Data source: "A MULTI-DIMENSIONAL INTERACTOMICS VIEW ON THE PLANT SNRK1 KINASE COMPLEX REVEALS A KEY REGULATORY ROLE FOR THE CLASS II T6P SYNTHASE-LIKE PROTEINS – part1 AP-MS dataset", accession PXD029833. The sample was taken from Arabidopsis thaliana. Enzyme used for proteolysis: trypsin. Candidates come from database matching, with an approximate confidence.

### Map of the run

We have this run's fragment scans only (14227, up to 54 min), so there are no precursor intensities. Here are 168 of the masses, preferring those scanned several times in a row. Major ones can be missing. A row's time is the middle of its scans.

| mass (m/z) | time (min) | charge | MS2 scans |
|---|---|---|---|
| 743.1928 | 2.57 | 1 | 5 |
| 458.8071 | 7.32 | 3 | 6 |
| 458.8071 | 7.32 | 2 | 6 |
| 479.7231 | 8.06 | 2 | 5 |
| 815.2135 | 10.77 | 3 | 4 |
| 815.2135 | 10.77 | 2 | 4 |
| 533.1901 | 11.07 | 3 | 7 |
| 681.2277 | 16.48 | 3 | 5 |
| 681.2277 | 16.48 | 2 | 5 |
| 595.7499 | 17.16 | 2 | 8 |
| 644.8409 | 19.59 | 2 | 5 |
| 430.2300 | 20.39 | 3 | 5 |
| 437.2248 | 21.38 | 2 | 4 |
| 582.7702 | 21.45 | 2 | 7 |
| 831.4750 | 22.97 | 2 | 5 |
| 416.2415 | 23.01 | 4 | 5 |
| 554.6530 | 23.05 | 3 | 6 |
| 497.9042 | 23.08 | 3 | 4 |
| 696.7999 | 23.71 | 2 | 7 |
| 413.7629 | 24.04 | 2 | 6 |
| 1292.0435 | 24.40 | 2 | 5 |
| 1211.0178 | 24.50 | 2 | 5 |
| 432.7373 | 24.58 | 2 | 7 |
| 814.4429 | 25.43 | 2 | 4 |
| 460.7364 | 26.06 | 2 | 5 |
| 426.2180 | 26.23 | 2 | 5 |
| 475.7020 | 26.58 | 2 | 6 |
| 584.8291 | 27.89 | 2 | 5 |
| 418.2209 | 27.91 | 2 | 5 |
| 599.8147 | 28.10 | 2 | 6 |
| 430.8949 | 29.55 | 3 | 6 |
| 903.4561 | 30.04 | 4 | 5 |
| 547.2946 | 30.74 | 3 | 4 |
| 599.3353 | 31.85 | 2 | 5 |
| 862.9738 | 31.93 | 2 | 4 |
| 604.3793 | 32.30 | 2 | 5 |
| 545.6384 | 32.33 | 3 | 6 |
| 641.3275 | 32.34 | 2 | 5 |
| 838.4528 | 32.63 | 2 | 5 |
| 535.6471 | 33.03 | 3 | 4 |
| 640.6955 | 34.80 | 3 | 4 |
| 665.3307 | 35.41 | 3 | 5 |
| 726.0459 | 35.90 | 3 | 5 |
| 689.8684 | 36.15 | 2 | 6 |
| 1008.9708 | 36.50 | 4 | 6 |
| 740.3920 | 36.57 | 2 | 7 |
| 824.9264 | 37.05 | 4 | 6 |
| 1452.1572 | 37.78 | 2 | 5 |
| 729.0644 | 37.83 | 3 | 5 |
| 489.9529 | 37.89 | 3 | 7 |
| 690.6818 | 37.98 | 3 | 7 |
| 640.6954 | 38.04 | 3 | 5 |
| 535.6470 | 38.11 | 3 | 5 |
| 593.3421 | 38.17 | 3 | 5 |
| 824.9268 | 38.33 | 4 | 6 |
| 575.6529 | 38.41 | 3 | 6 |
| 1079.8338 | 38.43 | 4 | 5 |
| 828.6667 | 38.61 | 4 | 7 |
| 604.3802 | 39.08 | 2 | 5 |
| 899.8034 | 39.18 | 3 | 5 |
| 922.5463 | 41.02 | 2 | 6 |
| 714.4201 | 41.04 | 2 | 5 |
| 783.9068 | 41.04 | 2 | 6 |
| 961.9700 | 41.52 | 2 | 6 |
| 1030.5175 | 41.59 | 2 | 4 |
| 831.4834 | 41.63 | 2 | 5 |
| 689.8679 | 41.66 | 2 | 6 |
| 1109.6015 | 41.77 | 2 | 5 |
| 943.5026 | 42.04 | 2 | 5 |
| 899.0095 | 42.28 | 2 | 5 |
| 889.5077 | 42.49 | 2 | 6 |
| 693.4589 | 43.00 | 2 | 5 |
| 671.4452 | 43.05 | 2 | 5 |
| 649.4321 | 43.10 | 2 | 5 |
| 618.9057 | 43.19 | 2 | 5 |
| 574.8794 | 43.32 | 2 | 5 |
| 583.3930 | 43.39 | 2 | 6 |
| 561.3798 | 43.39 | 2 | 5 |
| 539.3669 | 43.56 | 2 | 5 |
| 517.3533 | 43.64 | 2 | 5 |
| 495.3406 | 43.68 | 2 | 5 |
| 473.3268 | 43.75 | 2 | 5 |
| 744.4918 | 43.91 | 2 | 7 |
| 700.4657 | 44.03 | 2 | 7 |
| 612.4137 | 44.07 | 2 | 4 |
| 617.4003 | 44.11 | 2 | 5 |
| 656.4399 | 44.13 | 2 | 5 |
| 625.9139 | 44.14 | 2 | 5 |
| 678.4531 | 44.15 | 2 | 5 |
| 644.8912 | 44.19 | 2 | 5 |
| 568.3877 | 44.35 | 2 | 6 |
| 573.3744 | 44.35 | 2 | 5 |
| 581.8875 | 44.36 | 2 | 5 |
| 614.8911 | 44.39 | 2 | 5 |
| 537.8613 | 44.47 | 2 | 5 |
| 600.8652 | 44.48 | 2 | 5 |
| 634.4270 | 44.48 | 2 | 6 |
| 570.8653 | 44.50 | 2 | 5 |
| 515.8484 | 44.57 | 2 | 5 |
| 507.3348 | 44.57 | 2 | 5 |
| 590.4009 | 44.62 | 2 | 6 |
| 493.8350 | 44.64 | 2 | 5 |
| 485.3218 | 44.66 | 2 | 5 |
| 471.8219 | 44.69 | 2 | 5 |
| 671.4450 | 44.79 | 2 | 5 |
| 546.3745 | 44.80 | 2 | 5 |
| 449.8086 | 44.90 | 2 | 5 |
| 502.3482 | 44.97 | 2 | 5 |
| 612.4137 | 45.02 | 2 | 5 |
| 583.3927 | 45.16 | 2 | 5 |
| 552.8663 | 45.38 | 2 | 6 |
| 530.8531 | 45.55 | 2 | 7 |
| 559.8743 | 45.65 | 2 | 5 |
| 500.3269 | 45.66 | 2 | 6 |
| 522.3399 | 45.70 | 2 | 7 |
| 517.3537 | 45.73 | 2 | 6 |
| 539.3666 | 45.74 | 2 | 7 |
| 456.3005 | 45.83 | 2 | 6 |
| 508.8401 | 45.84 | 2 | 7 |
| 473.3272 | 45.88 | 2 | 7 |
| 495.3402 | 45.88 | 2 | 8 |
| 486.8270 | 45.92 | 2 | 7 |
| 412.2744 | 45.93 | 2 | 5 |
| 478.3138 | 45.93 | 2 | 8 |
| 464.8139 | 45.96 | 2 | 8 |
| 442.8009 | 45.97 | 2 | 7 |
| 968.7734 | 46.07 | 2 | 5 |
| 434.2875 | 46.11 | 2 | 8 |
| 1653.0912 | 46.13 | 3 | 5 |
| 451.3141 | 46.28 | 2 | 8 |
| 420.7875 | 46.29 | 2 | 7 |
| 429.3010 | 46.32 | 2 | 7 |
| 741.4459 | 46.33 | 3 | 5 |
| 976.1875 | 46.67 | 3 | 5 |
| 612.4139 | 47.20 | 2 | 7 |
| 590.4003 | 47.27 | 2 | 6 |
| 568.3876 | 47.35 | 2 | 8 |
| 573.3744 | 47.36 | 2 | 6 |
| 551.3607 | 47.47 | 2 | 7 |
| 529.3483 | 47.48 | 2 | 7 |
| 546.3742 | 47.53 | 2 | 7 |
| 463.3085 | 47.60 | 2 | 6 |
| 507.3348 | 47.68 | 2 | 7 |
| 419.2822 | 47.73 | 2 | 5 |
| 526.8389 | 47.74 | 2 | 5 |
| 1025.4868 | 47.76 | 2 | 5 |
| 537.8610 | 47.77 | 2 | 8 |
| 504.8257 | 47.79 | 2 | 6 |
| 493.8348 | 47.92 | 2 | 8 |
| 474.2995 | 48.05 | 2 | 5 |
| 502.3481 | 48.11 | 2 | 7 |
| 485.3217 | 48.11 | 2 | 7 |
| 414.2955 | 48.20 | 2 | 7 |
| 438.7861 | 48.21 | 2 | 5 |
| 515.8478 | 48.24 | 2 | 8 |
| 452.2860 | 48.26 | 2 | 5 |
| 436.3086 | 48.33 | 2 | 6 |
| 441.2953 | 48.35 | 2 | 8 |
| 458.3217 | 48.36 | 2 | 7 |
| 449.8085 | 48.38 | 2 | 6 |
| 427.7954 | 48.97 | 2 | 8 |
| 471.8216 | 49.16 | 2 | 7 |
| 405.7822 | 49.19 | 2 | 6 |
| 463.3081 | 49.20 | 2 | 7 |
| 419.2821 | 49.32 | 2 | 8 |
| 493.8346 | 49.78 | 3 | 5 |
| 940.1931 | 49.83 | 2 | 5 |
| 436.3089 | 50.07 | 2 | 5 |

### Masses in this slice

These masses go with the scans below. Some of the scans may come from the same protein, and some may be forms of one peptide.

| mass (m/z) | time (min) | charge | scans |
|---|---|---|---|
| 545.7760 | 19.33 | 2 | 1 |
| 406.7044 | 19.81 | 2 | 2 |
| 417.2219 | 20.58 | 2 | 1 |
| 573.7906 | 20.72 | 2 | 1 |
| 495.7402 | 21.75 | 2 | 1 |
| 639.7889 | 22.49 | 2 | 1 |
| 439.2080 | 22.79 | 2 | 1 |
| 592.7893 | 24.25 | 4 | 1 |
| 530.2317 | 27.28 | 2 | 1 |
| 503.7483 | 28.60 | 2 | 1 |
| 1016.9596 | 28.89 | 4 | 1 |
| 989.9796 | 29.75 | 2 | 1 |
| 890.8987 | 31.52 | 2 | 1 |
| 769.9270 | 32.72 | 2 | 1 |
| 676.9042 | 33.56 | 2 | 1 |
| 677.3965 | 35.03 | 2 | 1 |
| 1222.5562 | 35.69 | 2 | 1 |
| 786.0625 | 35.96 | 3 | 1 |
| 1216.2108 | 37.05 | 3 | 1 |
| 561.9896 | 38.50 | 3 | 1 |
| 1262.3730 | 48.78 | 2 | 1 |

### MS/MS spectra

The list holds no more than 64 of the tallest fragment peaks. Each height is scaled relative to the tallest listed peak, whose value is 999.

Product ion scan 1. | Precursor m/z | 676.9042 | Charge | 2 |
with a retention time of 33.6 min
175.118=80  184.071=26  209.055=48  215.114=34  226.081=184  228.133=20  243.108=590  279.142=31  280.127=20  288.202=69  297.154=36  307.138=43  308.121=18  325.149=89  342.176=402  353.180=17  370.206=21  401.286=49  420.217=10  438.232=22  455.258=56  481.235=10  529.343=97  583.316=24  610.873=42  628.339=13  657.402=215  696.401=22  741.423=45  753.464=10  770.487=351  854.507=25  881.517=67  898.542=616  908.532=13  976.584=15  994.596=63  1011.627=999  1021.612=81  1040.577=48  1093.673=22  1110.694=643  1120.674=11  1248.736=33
Likeliest peptide: NQVLQLQQILR 99%
Source protein: ESP1 (AXX17_At1g68120, A0A178W8Y4)
Matched peaks: 175.118 = y1 | 288.202 = y2 | 401.286 = y3 | 529.343 = y4 | 657.402 = y5 | 770.487 = y6 | 898.542 = y7 | 1011.627 = y8 | 1110.694 = y9 | 243.108 = b2 | 342.176 = b3 | 455.258 = b4 | 583.316 = b5 | 696.401 = b6 | 753.464 = y6-NH3 | 881.517 = y7-NH3 | 994.596 = y8-NH3 | 1093.673 = y9-NH3 | 226.081 = b2-NH3 | 325.149 = b3-NH3 | 438.232 = b4-NH3 | 215.114 = a2 | 228.133 = QV internal | 370.206 = QLQ internal

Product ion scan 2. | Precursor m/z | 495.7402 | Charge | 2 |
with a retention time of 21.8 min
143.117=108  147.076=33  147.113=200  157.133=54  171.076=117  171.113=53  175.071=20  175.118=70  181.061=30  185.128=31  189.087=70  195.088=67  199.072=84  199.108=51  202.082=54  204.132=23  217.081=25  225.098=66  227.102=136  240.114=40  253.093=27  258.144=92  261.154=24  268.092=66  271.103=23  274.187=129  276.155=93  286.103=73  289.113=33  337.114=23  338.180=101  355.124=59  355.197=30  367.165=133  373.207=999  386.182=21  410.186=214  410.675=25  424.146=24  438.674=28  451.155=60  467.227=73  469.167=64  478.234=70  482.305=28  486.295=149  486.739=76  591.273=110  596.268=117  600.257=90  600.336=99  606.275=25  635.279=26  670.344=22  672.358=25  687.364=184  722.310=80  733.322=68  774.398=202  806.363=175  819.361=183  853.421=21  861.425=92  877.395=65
Likeliest peptide: ESSSNIPEK 99%
Source protein: Uncharacterized protein F14G9.10 (F14G9.10, Q9C7K4)
Matched peaks: 147.113 = y1 | 276.155 = y2 | 373.207 = y3 | 486.295 = y4 | 600.336 = y5 | 687.364 = y6 | 774.398 = y7 | 861.425 = y8 | 217.081 = b2 | 258.144 = y2-H2O | 355.197 = y3-H2O | 670.344 = y6-NH3 | 199.072 = b2-H2O | 286.103 = b3-H2O | 600.257 = b6-H2O | 189.087 = a2 | 486.739 = precursor-H2O 2+ | 147.076 = SS-CO internal | 175.071 = SS internal | 199.108 = PE-CO internal | 202.082 = SN internal | 227.102 = PE internal | 271.103 = SSN-H2O internal | 289.113 = SSN internal

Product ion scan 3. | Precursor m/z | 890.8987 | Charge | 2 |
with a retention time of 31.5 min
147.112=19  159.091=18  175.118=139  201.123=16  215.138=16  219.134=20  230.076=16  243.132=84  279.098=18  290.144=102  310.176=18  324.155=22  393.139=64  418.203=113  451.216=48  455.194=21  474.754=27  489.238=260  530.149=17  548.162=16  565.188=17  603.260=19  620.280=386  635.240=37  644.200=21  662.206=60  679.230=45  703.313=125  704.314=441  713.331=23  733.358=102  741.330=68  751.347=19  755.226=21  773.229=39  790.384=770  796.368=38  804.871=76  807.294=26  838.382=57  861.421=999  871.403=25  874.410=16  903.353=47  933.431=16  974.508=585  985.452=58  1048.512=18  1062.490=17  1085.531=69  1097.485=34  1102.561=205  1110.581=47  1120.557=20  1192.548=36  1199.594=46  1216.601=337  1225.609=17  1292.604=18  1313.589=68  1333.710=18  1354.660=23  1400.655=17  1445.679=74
Likeliest peptide: GDYN[Deamidated]NNQLAGLMAQDR 65% / GDYNN[Deamidated]NQLAGLMAQDR 30%
The peaks do not settle the modification site.
Source protein: ESP1 (AXX17_At1g68120, A0A178W8Y4)
Matched peaks under the best match: 175.118 = y1 | 290.144 = y2 | 418.203 = y3 | 489.238 = y4 | 620.280 = y5 | 733.358 = y6 | 790.384 = y7 | 861.421 = y8 | 974.508 = y9 | 1102.561 = y10 | 1216.601 = y11 | 1445.679 = y13 | 804.871 = y14 2+ | 565.188 = b5 | 679.230 = b6 | 807.294 = b7 | 603.260 = y5-NH3 | 1085.531 = y10-NH3 | 1199.594 = y11-NH3 | 796.368 = y14-NH3 2+ | 548.162 = b5-NH3 | 662.206 = b6-NH3 | 903.353 = b8-NH3 | 230.076 = N[Deamidated]N internal | 279.098 = DY internal | 393.139 = YN[Deamidated]N internal

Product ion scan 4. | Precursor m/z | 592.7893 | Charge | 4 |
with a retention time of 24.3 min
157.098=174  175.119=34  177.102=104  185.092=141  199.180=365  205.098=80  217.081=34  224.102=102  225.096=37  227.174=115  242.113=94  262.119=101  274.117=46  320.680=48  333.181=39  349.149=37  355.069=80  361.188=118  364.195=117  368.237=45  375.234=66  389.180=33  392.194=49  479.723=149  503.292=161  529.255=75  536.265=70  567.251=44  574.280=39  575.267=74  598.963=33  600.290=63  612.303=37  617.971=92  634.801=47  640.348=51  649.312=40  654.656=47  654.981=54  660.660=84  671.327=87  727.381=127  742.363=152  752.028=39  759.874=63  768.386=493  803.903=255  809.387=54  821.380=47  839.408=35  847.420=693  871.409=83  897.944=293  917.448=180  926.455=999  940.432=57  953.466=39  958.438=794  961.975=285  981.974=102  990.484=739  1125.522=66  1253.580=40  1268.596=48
Likeliest peptide: SQ[Deamidated]THRNEDSKLISEAAAHMNK 45% / SQTHRN[Deamidated]EDSKLISEAAAHMNK 40%
The peaks do not settle the modification site.
Source protein: Uncharacterized protein F14G9.10 (F14G9.10, Q9C7K4)
Matched peaks under the best match: 392.194 = y3 | 529.255 = y4 | 600.290 = y5 | 671.327 = y6 | 742.363 = y7 | 871.409 = y8 | 958.438 = y9 | 479.723 = y9 2+ | 536.265 = y10 2+ | 217.081 = b2 | 649.312 = b11 2+ | 940.432 = y9-H2O

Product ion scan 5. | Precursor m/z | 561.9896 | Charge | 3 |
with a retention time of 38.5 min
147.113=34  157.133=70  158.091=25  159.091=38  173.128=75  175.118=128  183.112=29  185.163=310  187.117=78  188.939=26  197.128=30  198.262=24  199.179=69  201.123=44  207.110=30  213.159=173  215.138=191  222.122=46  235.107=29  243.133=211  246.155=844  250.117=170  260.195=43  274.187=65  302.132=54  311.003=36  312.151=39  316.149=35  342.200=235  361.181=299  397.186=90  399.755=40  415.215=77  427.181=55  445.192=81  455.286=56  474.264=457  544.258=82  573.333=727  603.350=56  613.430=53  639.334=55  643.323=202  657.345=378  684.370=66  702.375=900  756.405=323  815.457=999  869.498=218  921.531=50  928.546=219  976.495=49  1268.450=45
Likeliest peptide: VIELSDVILEVLDAR 99%
Source protein: Guanine nucleotide-binding protein-like NSN1 (NSN1, Q9M8Z5)
Matched peaks: 175.118 = y1 | 246.155 = y2 | 361.181 = y3 | 474.264 = y4 | 573.333 = y5 | 702.375 = y6 | 815.457 = y7 | 928.546 = y8 | 213.159 = b2 | 342.200 = b3 | 455.286 = b4 | 657.345 = b6 | 756.405 = b7 | 869.498 = b8 | 158.091 = y1-NH3 | 684.370 = y6-H2O | 639.334 = b6-H2O | 185.163 = a2 | 173.128 = LS-CO internal | 183.112 = LS-H2O internal | 201.123 = LS internal | 215.138 = IE-CO internal | 243.133 = IE internal | 302.132 = SDV internal | 316.149 = LSD internal | 415.215 = LSDV internal | 445.192 = ELSD internal

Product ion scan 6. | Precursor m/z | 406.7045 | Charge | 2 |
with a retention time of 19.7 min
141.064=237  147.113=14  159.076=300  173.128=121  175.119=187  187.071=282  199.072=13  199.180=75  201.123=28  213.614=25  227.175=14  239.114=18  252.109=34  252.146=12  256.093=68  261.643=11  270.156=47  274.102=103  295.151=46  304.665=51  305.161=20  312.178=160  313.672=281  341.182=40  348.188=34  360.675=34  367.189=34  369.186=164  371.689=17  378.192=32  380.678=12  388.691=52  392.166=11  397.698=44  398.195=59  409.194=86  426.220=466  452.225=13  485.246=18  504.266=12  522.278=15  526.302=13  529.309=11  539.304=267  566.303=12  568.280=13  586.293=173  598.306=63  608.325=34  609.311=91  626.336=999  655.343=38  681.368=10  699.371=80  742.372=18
Likeliest peptide: GESLNHR 99%
Source protein: Uncharacterized protein F14G9.10 (F14G9.10, Q9C7K4)
Matched peaks: 175.119 = y1 | 312.178 = y2 | 426.220 = y3 | 539.304 = y4 | 270.156 = y4 2+ | 626.336 = y5 | 313.672 = y5 2+ | 378.192 = y6 2+ | 187.071 = b2 | 274.102 = b3 | 295.151 = y2-NH3 | 409.194 = y3-NH3 | 522.278 = y4-NH3 | 261.643 = y4-NH3 2+ | 608.325 = y5-H2O | 609.311 = y5-NH3 | 304.665 = y5-H2O 2+ | 305.161 = y5-NH3 2+ | 369.186 = y6-H2O 2+ | 256.093 = b3-H2O | 159.076 = a2 | 397.698 = precursor-H2O 2+ | 173.128 = SL-CO internal | 201.123 = SL internal | 252.109 = NH internal | 452.225 = SLNH internal

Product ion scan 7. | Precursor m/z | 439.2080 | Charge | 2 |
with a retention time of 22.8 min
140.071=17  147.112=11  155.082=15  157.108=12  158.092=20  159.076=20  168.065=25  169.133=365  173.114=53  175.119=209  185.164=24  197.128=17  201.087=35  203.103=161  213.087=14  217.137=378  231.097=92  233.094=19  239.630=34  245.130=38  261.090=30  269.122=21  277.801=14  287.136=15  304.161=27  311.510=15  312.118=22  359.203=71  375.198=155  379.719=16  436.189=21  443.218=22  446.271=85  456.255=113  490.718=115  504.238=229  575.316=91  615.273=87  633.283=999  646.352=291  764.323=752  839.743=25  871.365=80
Likeliest peptide: IMEEAER 90% / LMEEAER 5%
The sequence fits with Ile and with Leu.
Source protein: Uncharacterized protein F14G9.10 (F14G9.10, Q9C7K4) (or a close relative)
Matched peaks under the best match: 175.119 = y1 | 304.161 = y2 | 375.198 = y3 | 504.238 = y4 | 633.283 = y5 | 764.323 = y6 | 245.130 = b2 | 157.108 = y1-H2O | 158.092 = y1-NH3 | 287.136 = y2-NH3 | 615.273 = y5-H2O | 217.137 = a2 | 201.087 = EA internal | 233.094 = ME-CO internal | 261.090 = ME internal

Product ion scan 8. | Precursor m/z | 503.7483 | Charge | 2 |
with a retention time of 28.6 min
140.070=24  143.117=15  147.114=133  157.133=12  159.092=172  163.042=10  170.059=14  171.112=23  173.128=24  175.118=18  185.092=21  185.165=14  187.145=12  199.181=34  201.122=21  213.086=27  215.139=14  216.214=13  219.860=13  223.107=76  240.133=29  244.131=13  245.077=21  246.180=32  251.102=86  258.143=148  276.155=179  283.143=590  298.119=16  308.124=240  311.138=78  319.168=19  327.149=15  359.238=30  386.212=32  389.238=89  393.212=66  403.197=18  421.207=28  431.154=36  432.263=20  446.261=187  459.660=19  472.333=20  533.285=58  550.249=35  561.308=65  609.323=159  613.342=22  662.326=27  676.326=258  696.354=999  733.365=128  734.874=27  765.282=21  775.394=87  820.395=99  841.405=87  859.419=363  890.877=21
Likeliest peptide: FYSYGLEK 99%
Source protein: La-related protein 1A (LARP1A, Q940X9)
Matched peaks: 147.114 = y1 | 276.155 = y2 | 389.238 = y3 | 446.261 = y4 | 609.323 = y5 | 696.354 = y6 | 859.419 = y7 | 311.138 = b2 | 258.143 = y2-H2O | 841.405 = y7-H2O | 421.207 = y7-H2O 2+ | 283.143 = a2 | 143.117 = GL-CO internal | 171.112 = GL internal | 223.107 = YS-CO internal | 251.102 = YS internal | 308.124 = SYG internal

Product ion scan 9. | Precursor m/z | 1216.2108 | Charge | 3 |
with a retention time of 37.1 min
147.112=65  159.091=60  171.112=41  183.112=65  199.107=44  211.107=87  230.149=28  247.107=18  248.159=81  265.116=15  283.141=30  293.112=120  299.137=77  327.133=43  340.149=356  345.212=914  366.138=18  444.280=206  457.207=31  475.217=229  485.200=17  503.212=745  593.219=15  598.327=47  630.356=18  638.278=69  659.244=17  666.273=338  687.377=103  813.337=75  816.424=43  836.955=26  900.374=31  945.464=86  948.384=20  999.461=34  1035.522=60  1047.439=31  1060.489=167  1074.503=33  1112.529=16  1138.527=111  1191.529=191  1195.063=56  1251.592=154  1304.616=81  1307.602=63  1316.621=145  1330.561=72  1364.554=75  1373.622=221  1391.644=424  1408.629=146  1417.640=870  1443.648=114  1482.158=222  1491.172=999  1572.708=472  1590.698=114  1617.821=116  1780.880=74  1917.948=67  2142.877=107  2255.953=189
Likeliest peptide: [Gln->pyro-Glu]-QVEYYFSDENLENDHYLISLMDEEGWVPTK 99%
Source protein: La-related protein 1A (LARP1A, Q940X9)
Matched peaks: 147.112 = y1 | 248.159 = y2 | 345.212 = y3 | 444.280 = y4 | 630.356 = y5 | 687.377 = y6 | 816.424 = y7 | 945.464 = y8 | 1060.489 = y9 | 1191.529 = y10 | 1304.616 = y11 | 1391.644 = y12 | 1617.821 = y14 | 1780.880 = y15 | 1917.948 = y16 | 1138.527 = y19 2+ | 1195.063 = y20 2+ | 1316.621 = y22 2+ | 1417.640 = y24 2+ | 1491.172 = y25 2+ | 1572.708 = y26 2+ | 211.107 = b2 | 340.149 = b3 | 503.212 = b4 | 666.273 = b5 | 813.337 = b6 | 900.374 = b7 | 2142.877 = b17 | 2255.953 = b18 | 230.149 = y2-H2O | 1307.602 = y22-H2O 2+ | 1408.629 = y24-H2O 2+ | 1482.158 = y25-H2O 2+ | 485.200 = b4-H2O | 183.112 = a2 | 475.217 = a4 | 638.278 = a5 | 171.112 = PT-CO internal | 199.107 = PT internal | 265.116 = EY-CO internal | 293.112 = EY internal | 299.137 = YY-CO internal | 327.133 = YY internal | 159.091 = imm W

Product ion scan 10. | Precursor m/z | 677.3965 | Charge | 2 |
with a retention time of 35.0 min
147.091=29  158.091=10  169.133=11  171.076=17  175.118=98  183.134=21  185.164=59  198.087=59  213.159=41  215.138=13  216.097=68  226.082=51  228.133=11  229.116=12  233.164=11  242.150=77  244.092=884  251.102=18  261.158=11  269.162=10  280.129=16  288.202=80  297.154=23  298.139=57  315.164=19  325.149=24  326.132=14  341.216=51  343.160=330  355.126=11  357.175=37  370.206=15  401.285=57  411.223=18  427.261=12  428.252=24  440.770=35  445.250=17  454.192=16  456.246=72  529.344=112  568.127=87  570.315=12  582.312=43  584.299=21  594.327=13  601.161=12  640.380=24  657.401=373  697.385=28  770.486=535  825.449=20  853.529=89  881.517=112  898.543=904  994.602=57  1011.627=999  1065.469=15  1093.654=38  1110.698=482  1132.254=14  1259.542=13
Against scan 1, this peptide measures about 0.98 Da heavier. The peaks in common include that scan's y2, y3, y4, y5, y6, y7, y8 and y9. Moved by the same mass: that scan's b2 to 244.092, b3 to 343.160, b4 to 456.246, b5 to 584.299, b6 to 697.385.
Likeliest peptide: N[Deamidated]QVLQLQQILR 85% / NQ[Deamidated]VLQLQQILR 10%
The peaks do not settle the modification site.
Source protein: ESP1 (AXX17_At1g68120, A0A178W8Y4)
Matched peaks under the best match: 175.118 = y1 | 288.202 = y2 | 401.285 = y3 | 529.344 = y4 | 657.401 = y5 | 770.486 = y6 | 898.543 = y7 | 1011.627 = y8 | 1110.698 = y9 | 244.092 = b2 | 343.160 = b3 | 456.246 = b4 | 584.299 = b5 | 697.385 = b6 | 825.449 = b7 | 158.091 = y1-NH3 | 640.380 = y5-NH3 | 881.517 = y7-NH3 | 994.602 = y8-NH3 | 226.082 = b2-H2O | 325.149 = b3-H2O | 326.132 = b3-NH3 | 216.097 = a2 | 315.164 = a3 | 428.252 = a4 | 185.164 = VL-CO internal | 213.159 = VL internal | 228.133 = QV internal | 242.150 = LQ internal | 341.216 = QVL internal | 370.206 = QLQ internal

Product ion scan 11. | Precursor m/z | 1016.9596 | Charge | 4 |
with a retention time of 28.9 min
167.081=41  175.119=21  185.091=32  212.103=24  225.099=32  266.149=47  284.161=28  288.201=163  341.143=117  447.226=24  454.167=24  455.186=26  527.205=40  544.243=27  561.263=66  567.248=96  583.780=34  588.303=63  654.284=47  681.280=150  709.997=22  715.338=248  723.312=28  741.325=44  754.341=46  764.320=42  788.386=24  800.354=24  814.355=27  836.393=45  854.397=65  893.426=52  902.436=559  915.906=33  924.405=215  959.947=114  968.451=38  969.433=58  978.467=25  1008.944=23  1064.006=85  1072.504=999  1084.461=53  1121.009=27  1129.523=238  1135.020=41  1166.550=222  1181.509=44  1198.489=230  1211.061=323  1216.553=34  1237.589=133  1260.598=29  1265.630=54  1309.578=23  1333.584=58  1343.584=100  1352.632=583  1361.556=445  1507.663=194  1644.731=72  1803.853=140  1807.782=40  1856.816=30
Likeliest peptide: SHDNISSIDDNYPSVYNPQDPNQQVAPTHQDQGDLR 99%
Source protein: Ethylene-responsive transcription factor ERF114 (ERF114, Q9FH54)
Matched peaks: 175.119 = y1 | 288.201 = y2 | 588.303 = y5 | 968.451 = y8 | 1166.550 = y10 | 583.780 = y10 2+ | 1237.589 = y11 | 1803.853 = y16 | 902.436 = y16 2+ | 959.947 = y17 2+ | 1072.504 = y19 2+ | 715.338 = y19 3+ | 1129.523 = y20 2+ | 1211.061 = y21 2+ | 1260.598 = y22 2+ | 1352.632 = y24 2+ | 225.099 = b2 | 454.167 = b4 | 567.248 = b5 | 654.284 = b6 | 741.325 = b7 | 854.397 = b8 | 969.433 = b9 | 1084.461 = b10 | 1198.489 = b11 | 1361.556 = b12 | 681.280 = b12 2+ | 1644.731 = b15 | 1807.782 = b16 | 814.355 = y7-NH3 | 788.386 = y14-NH3 2+ | 893.426 = y16-H2O 2+ | 1064.006 = y19-NH3 2+ | 1121.009 = y20-NH3 2+ | 723.312 = b7-H2O | 836.393 = b8-H2O | 764.320 = b14-H2O 2+ | 167.081 = PS-H2O internal | 185.091 = PS internal | 212.103 = NP internal | 266.149 = PSV-H2O internal | 284.161 = PSV internal | 341.143 = PQD internal | 447.226 = YPSV internal | 455.186 = NPQD internal | 561.263 = PSVYN internal

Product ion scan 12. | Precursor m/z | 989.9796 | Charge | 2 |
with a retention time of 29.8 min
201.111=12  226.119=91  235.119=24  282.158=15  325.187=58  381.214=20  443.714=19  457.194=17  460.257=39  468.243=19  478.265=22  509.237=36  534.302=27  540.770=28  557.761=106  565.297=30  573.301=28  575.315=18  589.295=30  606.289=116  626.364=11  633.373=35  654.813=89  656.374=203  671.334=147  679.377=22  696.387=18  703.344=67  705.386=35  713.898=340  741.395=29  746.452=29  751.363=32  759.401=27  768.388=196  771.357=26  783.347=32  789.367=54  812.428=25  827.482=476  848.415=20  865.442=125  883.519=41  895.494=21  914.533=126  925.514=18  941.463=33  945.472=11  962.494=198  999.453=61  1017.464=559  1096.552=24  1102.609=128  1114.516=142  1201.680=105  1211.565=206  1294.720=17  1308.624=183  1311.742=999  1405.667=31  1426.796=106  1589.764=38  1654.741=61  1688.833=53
Likeliest peptide: HPTPQPMPMPPPPPSVSAN 99%
Source protein: ESP1 (AXX17_At1g68120, A0A178W8Y4)
Matched peaks: 671.334 = y7 | 768.388 = y8 | 865.442 = y9 | 962.494 = y10 | 235.119 = b2 | 789.367 = b7 | 1017.464 = b9 | 509.237 = b9 2+ | 1114.516 = b10 | 557.761 = b10 2+ | 1211.565 = b11 | 606.289 = b11 2+ | 1308.624 = b12 | 654.813 = b12 2+ | 1405.667 = b13 | 703.344 = b13 2+ | 1589.764 = b15 | 1688.833 = b16 | 751.363 = y8-NH3 | 848.415 = y9-NH3 | 945.472 = y10-NH3 | 771.357 = b7-H2O | 999.453 = b9-H2O | 226.119 = PQ internal | 381.214 = PPSV internal | 457.194 = PMPM internal | 468.243 = PPSVS internal | 478.265 = PPPSV internal | 565.297 = PPPSVS internal | 573.301 = PPPPPS internal | 575.315 = PPPPSV internal

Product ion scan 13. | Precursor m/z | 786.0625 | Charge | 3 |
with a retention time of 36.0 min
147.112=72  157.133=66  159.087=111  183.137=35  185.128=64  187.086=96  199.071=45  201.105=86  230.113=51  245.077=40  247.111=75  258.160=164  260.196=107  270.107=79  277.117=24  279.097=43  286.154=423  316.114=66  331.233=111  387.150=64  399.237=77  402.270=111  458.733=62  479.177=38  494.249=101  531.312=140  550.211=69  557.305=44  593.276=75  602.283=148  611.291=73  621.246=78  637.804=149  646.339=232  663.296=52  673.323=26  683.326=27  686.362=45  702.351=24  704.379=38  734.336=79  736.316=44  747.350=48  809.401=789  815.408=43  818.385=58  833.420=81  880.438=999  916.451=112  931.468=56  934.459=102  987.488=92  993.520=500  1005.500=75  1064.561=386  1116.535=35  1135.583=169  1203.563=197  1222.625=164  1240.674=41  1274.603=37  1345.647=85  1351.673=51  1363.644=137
Likeliest peptide: VWLGTFETAESAALAYDEAALK 99%
Source protein: Ethylene-responsive transcription factor ERF114 (ERF114, Q9FH54)
Matched peaks: 147.112 = y1 | 260.196 = y2 | 331.233 = y3 | 402.270 = y4 | 531.312 = y5 | 646.339 = y6 | 809.401 = y7 | 880.438 = y8 | 993.520 = y9 | 1064.561 = y10 | 1135.583 = y11 | 1222.625 = y12 | 1351.673 = y13 | 286.154 = b2 | 399.237 = b3 | 557.305 = b5 | 704.379 = b6 | 833.420 = b7 | 934.459 = b8 | 1005.500 = b9 | 1363.644 = b13 | 818.385 = y16-NH3 2+ | 686.362 = b6-H2O | 815.408 = b7-H2O | 916.451 = b8-H2O | 987.488 = b9-H2O | 1116.535 = b10-H2O | 1203.563 = b11-H2O | 1274.603 = b12-H2O | 1345.647 = b13-H2O | 258.160 = a2 | 157.133 = AL-CO internal | 185.128 = AL internal | 230.113 = SAA internal | 245.077 = DE internal | 277.117 = FE internal | 279.097 = YD internal | 316.114 = DEA internal | 387.150 = DEAA internal | 479.177 = AYDE internal

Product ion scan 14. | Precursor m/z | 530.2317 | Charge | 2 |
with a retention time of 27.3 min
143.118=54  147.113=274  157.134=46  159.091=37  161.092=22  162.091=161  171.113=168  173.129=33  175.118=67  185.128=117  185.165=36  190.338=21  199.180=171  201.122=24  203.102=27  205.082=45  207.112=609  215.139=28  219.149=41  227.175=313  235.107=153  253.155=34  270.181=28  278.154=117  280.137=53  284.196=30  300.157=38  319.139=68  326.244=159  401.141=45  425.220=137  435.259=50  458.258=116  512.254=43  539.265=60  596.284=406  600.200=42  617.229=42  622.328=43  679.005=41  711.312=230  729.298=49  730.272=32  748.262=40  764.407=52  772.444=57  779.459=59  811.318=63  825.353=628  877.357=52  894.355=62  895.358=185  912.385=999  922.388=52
Likeliest peptide: FSNDGNFMK 99%
Source protein: Uncharacterized protein F14G9.10 (F14G9.10, Q9C7K4)
Matched peaks: 147.113 = y1 | 278.154 = y2 | 425.220 = y3 | 539.265 = y4 | 596.284 = y5 | 711.312 = y6 | 825.353 = y7 | 912.385 = y8 | 235.107 = b2 | 895.358 = y8-NH3 | 617.229 = b6-H2O | 207.112 = a2 | 319.139 = GNF internal | 401.141 = NDGN internal

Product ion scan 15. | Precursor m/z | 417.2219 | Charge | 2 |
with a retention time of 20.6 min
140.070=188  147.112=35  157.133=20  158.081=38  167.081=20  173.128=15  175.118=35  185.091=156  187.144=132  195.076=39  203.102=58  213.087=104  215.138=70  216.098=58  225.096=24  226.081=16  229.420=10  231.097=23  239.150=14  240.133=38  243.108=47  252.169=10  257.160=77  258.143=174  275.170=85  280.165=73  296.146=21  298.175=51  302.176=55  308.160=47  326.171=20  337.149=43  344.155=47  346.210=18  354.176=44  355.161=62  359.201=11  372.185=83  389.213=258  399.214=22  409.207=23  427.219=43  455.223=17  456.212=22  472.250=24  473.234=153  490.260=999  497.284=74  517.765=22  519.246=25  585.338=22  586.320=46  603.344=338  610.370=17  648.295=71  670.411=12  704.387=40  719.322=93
Likeliest peptide: ETITNQK 99%
Source protein: La-related protein 1A (LARP1A, Q940X9)
Matched peaks: 147.112 = y1 | 275.170 = y2 | 389.213 = y3 | 490.260 = y4 | 603.344 = y5 | 302.176 = y5 2+ | 704.387 = y6 | 231.097 = b2 | 257.160 = y2-H2O | 258.143 = y2-NH3 | 372.185 = y3-NH3 | 472.250 = y4-H2O | 473.234 = y4-NH3 | 585.338 = y5-H2O | 586.320 = y5-NH3 | 213.087 = b2-H2O | 326.171 = b3-H2O | 427.219 = b4-H2O | 203.102 = a2 | 187.144 = TI-CO internal | 215.138 = TI internal | 216.098 = TN internal | 243.108 = NQ internal | 344.155 = TNQ internal

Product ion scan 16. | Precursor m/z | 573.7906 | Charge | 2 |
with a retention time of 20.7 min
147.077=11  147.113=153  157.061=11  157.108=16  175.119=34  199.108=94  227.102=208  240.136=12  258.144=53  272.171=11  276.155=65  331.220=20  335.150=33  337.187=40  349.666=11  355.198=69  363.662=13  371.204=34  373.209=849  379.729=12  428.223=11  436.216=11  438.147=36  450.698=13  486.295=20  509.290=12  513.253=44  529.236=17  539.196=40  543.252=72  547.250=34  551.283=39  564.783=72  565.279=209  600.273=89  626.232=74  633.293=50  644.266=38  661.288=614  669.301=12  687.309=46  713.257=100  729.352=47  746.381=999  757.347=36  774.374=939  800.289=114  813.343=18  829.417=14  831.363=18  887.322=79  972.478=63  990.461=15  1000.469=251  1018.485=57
Against scan 2, the neutral mass is about 156.10 Da heavier. Shared peaks include that scan's y1, y2, y3 and y4.
Likeliest peptide: RESSSNIPEK 99%
Source protein: Uncharacterized protein F14G9.10 (F14G9.10, Q9C7K4)
Matched peaks: 147.113 = y1 | 276.155 = y2 | 373.209 = y3 | 486.295 = y4 | 990.461 = y9 | 547.250 = b5 | 661.288 = b6 | 774.374 = b7 | 436.216 = b8 2+ | 1000.469 = b9 | 258.144 = y2-H2O | 355.198 = y3-H2O | 529.236 = b5-H2O | 644.266 = b6-NH3 | 757.347 = b7-NH3 | 633.293 = a6 | 746.381 = a7 | 972.478 = a9 | 564.783 = precursor-H2O 2+ | 565.279 = precursor-NH3 2+ | 199.108 = PE-CO internal | 227.102 = PE internal

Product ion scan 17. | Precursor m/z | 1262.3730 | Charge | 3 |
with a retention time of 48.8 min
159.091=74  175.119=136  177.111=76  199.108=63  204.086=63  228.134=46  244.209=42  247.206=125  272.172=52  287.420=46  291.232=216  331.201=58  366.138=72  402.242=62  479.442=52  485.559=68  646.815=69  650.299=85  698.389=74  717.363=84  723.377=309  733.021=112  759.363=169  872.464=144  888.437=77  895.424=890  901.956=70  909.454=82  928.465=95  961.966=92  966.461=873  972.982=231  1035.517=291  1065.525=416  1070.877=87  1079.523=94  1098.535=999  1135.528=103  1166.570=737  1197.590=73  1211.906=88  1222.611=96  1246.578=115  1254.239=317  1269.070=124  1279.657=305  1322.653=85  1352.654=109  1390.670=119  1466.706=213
Likeliest peptide: unassigned

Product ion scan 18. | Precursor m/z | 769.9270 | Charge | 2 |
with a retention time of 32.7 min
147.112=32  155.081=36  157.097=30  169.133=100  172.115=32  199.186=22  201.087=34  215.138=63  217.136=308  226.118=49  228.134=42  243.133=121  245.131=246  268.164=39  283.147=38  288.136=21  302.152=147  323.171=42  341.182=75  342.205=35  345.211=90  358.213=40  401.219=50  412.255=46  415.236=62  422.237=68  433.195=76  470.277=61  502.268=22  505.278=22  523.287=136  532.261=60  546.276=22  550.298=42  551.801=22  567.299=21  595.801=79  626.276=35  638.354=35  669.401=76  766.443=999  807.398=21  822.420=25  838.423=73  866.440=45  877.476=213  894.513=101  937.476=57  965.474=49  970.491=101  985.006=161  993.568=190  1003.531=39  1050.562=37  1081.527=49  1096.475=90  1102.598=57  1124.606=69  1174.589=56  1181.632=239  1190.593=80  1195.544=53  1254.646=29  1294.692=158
Likeliest peptide: IMLGMVQPPQVTPK 99%
Source protein: ESP1 (AXX17_At1g68120, A0A178W8Y4)
Matched peaks: 147.112 = y1 | 345.211 = y3 | 766.443 = y7 | 993.568 = y9 | 1124.606 = y10 | 1181.632 = y11 | 245.131 = b2 | 358.213 = b3 | 415.236 = b4 | 546.276 = b5 | 877.476 = y8-NH3 | 217.136 = a2 | 226.118 = QP internal | 228.134 = VQ internal | 288.136 = GMV internal | 302.152 = MLG internal | 323.171 = QPP internal | 401.219 = LGMV internal | 422.237 = VQPP internal | 433.195 = MLGM internal | 523.287 = PPQVT internal

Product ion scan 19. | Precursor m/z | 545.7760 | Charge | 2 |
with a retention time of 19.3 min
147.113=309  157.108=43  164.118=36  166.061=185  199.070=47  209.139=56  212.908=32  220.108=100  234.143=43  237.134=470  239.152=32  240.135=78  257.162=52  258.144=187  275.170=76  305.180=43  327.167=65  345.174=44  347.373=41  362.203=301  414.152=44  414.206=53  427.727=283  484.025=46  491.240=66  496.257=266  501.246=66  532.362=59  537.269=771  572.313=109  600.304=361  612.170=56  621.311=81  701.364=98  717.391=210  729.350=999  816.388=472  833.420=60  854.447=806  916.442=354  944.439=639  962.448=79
Likeliest peptide: RQESVESQK 99%
Source protein: Uncharacterized protein F14G9.10 (F14G9.10, Q9C7K4)
Matched peaks: 147.113 = y1 | 275.170 = y2 | 362.203 = y3 | 491.240 = y4 | 414.206 = b3 | 501.246 = b4 | 600.304 = b5 | 729.350 = b6 | 816.388 = b7 | 944.439 = b8 | 257.162 = y2-H2O | 258.144 = y2-NH3 | 345.174 = y3-NH3 | 572.313 = y5-H2O | 916.442 = y8-H2O | 537.269 = precursor-NH3 2+

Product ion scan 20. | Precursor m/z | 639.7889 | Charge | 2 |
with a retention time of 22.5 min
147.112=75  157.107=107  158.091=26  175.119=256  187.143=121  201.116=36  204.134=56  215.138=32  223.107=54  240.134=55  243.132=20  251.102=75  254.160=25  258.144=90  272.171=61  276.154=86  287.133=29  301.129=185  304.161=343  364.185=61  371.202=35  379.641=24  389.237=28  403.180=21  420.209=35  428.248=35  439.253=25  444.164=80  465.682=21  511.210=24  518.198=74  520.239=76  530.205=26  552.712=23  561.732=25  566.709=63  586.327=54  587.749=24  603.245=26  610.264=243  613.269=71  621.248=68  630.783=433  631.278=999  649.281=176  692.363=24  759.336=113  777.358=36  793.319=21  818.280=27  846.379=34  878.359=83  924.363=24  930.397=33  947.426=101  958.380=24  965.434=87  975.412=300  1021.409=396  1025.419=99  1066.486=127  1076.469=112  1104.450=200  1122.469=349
Likeliest peptide: RPFGGDESEER 99%
Source protein: Ethylene-responsive transcription factor ERF114 (ERF114, Q9FH54)
Matched peaks: 175.119 = y1 | 304.161 = y2 | 520.239 = y4 | 649.281 = y5 | 878.359 = y8 | 1025.419 = y9 | 1122.469 = y10 | 561.732 = y10 2+ | 254.160 = b2 | 258.144 = b5 2+ | 759.336 = b7 | 846.379 = b8 | 975.412 = b9 | 1104.450 = b10 | 157.107 = y1-H2O | 158.091 = y1-NH3 | 287.133 = y2-NH3 | 613.269 = b6-NH3 | 958.380 = b9-NH3 | 947.426 = a9 | 1076.469 = a10 | 630.783 = precursor-H2O 2+ | 631.278 = precursor-NH3 2+

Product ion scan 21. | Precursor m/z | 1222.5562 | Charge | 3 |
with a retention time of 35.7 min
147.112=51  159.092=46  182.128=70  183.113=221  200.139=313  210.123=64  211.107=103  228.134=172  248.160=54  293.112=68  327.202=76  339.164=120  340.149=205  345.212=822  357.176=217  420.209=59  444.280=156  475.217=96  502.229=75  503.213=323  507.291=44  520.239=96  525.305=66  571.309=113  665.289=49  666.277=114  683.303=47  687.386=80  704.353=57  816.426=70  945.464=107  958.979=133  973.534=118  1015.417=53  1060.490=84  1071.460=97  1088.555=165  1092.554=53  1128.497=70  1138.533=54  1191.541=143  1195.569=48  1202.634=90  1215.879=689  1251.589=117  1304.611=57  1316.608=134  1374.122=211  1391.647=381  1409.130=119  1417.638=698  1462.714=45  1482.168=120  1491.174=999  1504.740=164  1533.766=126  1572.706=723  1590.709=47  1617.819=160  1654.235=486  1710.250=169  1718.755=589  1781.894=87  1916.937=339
Likeliest peptide: QVEYYFSDENLENDHYLISLMDEEGWVPTK via the M+2 peak 99%
Source protein: La-related protein 1A (LARP1A, Q940X9)
Matched peaks: 147.112 = y1 | 248.160 = y2 | 345.212 = y3 | 444.280 = y4 | 687.386 = y6 | 816.426 = y7 | 945.464 = y8 | 1060.490 = y9 | 1191.541 = y10 | 1304.611 = y11 | 1391.647 = y12 | 1504.740 = y13 | 1617.819 = y14 | 1138.533 = y19 2+ | 1316.608 = y22 2+ | 1374.122 = y23 2+ | 1417.638 = y24 2+ | 1491.174 = y25 2+ | 1572.706 = y26 2+ | 1654.235 = y27 2+ | 1718.755 = y28 2+ | 228.134 = b2 | 357.176 = b3 | 520.239 = b4 | 683.303 = b5 | 327.202 = y3-H2O | 1409.130 = y24-NH3 2+ | 1482.168 = y25-H2O 2+ | 1710.250 = y28-NH3 2+ | 210.123 = b2-H2O | 211.107 = b2-NH3 | 339.164 = b3-H2O | 340.149 = b3-NH3 | 502.229 = b4-H2O | 503.213 = b4-NH3 | 665.289 = b5-H2O | 666.277 = b5-NH3 | 1071.460 = b17-H2O 2+ | 1128.497 = b18-NH3 2+ | 200.139 = a2 | 1215.879 = precursor-H2O 3+ | 293.112 = EY internal | 159.092 = imm W

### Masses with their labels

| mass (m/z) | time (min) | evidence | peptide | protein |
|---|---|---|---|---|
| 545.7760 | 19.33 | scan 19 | RQESVESQK | F14G9.10 |
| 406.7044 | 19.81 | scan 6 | GESLNHR | F14G9.10 |
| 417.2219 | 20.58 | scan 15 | ETITNQK | LARP1A |
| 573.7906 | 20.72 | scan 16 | RESSSNIPEK | F14G9.10 |
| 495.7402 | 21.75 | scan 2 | ESSSNIPEK | F14G9.10 |
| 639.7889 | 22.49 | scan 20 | RPFGGDESEER | ERF114 |
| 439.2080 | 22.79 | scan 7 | IMEEAER | F14G9.10 (or a close relative) |
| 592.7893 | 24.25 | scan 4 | SQ[Deamidated]THRNEDSKLISEAAAHMNK (site uncertain) | F14G9.10 |
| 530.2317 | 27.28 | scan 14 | FSNDGNFMK | F14G9.10 |
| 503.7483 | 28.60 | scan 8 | FYSYGLEK | LARP1A |
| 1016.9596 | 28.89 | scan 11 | SHDNISSIDDNYPSVYNPQDPNQQVAPTHQDQGDLR | ERF114 |
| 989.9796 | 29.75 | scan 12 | HPTPQPMPMPPPPPSVSAN | ESP1 (A0A178W8Y4) |
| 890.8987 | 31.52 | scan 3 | GDYN[Deamidated]NNQLAGLMAQDR (site uncertain) | ESP1 (A0A178W8Y4) |
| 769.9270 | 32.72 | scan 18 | IMLGMVQPPQVTPK | ESP1 (A0A178W8Y4) |
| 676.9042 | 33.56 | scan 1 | NQVLQLQQILR | ESP1 (A0A178W8Y4) |
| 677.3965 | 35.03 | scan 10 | N[Deamidated]QVLQLQQILR (site uncertain) | ESP1 (A0A178W8Y4) |
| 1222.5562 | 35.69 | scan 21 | QVEYYFSDENLENDHYLISLMDEEGWVPTK via the M+2 peak | LARP1A |
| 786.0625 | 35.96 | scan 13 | VWLGTFETAESAALAYDEAALK | ERF114 |
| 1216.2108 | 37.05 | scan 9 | [Gln->pyro-Glu]-QVEYYFSDENLENDHYLISLMDEEGWVPTK | LARP1A |
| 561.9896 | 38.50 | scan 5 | VIELSDVILEVLDAR | NSN1 |
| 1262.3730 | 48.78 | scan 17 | not assigned | - |

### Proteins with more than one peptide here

- Scans 1, 3, 10, 12 and 18: 4 peptides of ESP1 (AXX17_At1g68120, A0A178W8Y4). These scans cover residues 61-74, 125-143, 291-306 and 377-387 of its 388 residues.
- Scans 2, 4, 6, 7, 14, 16 and 19: 7 peptides of Uncharacterized protein F14G9.10 (F14G9.10, Q9C7K4). These scans cover residues 355-361, 379-408, 479-485, 562-571 and 779-787 of its 807 residues. 1 of the peptides could also come from a close relative.
- Scans 8, 9, 15 and 21: 3 peptides of La-related protein 1A (LARP1A, Q940X9). These scans cover residues 285-314, 742-749 and 815-821 of its 826 residues.
- Scans 11, 13 and 20: 3 peptides of Ethylene-responsive transcription factor ERF114 (ERF114, Q9FH54). These scans cover residues 5-15, 51-86 and 114-135 of its 248 residues.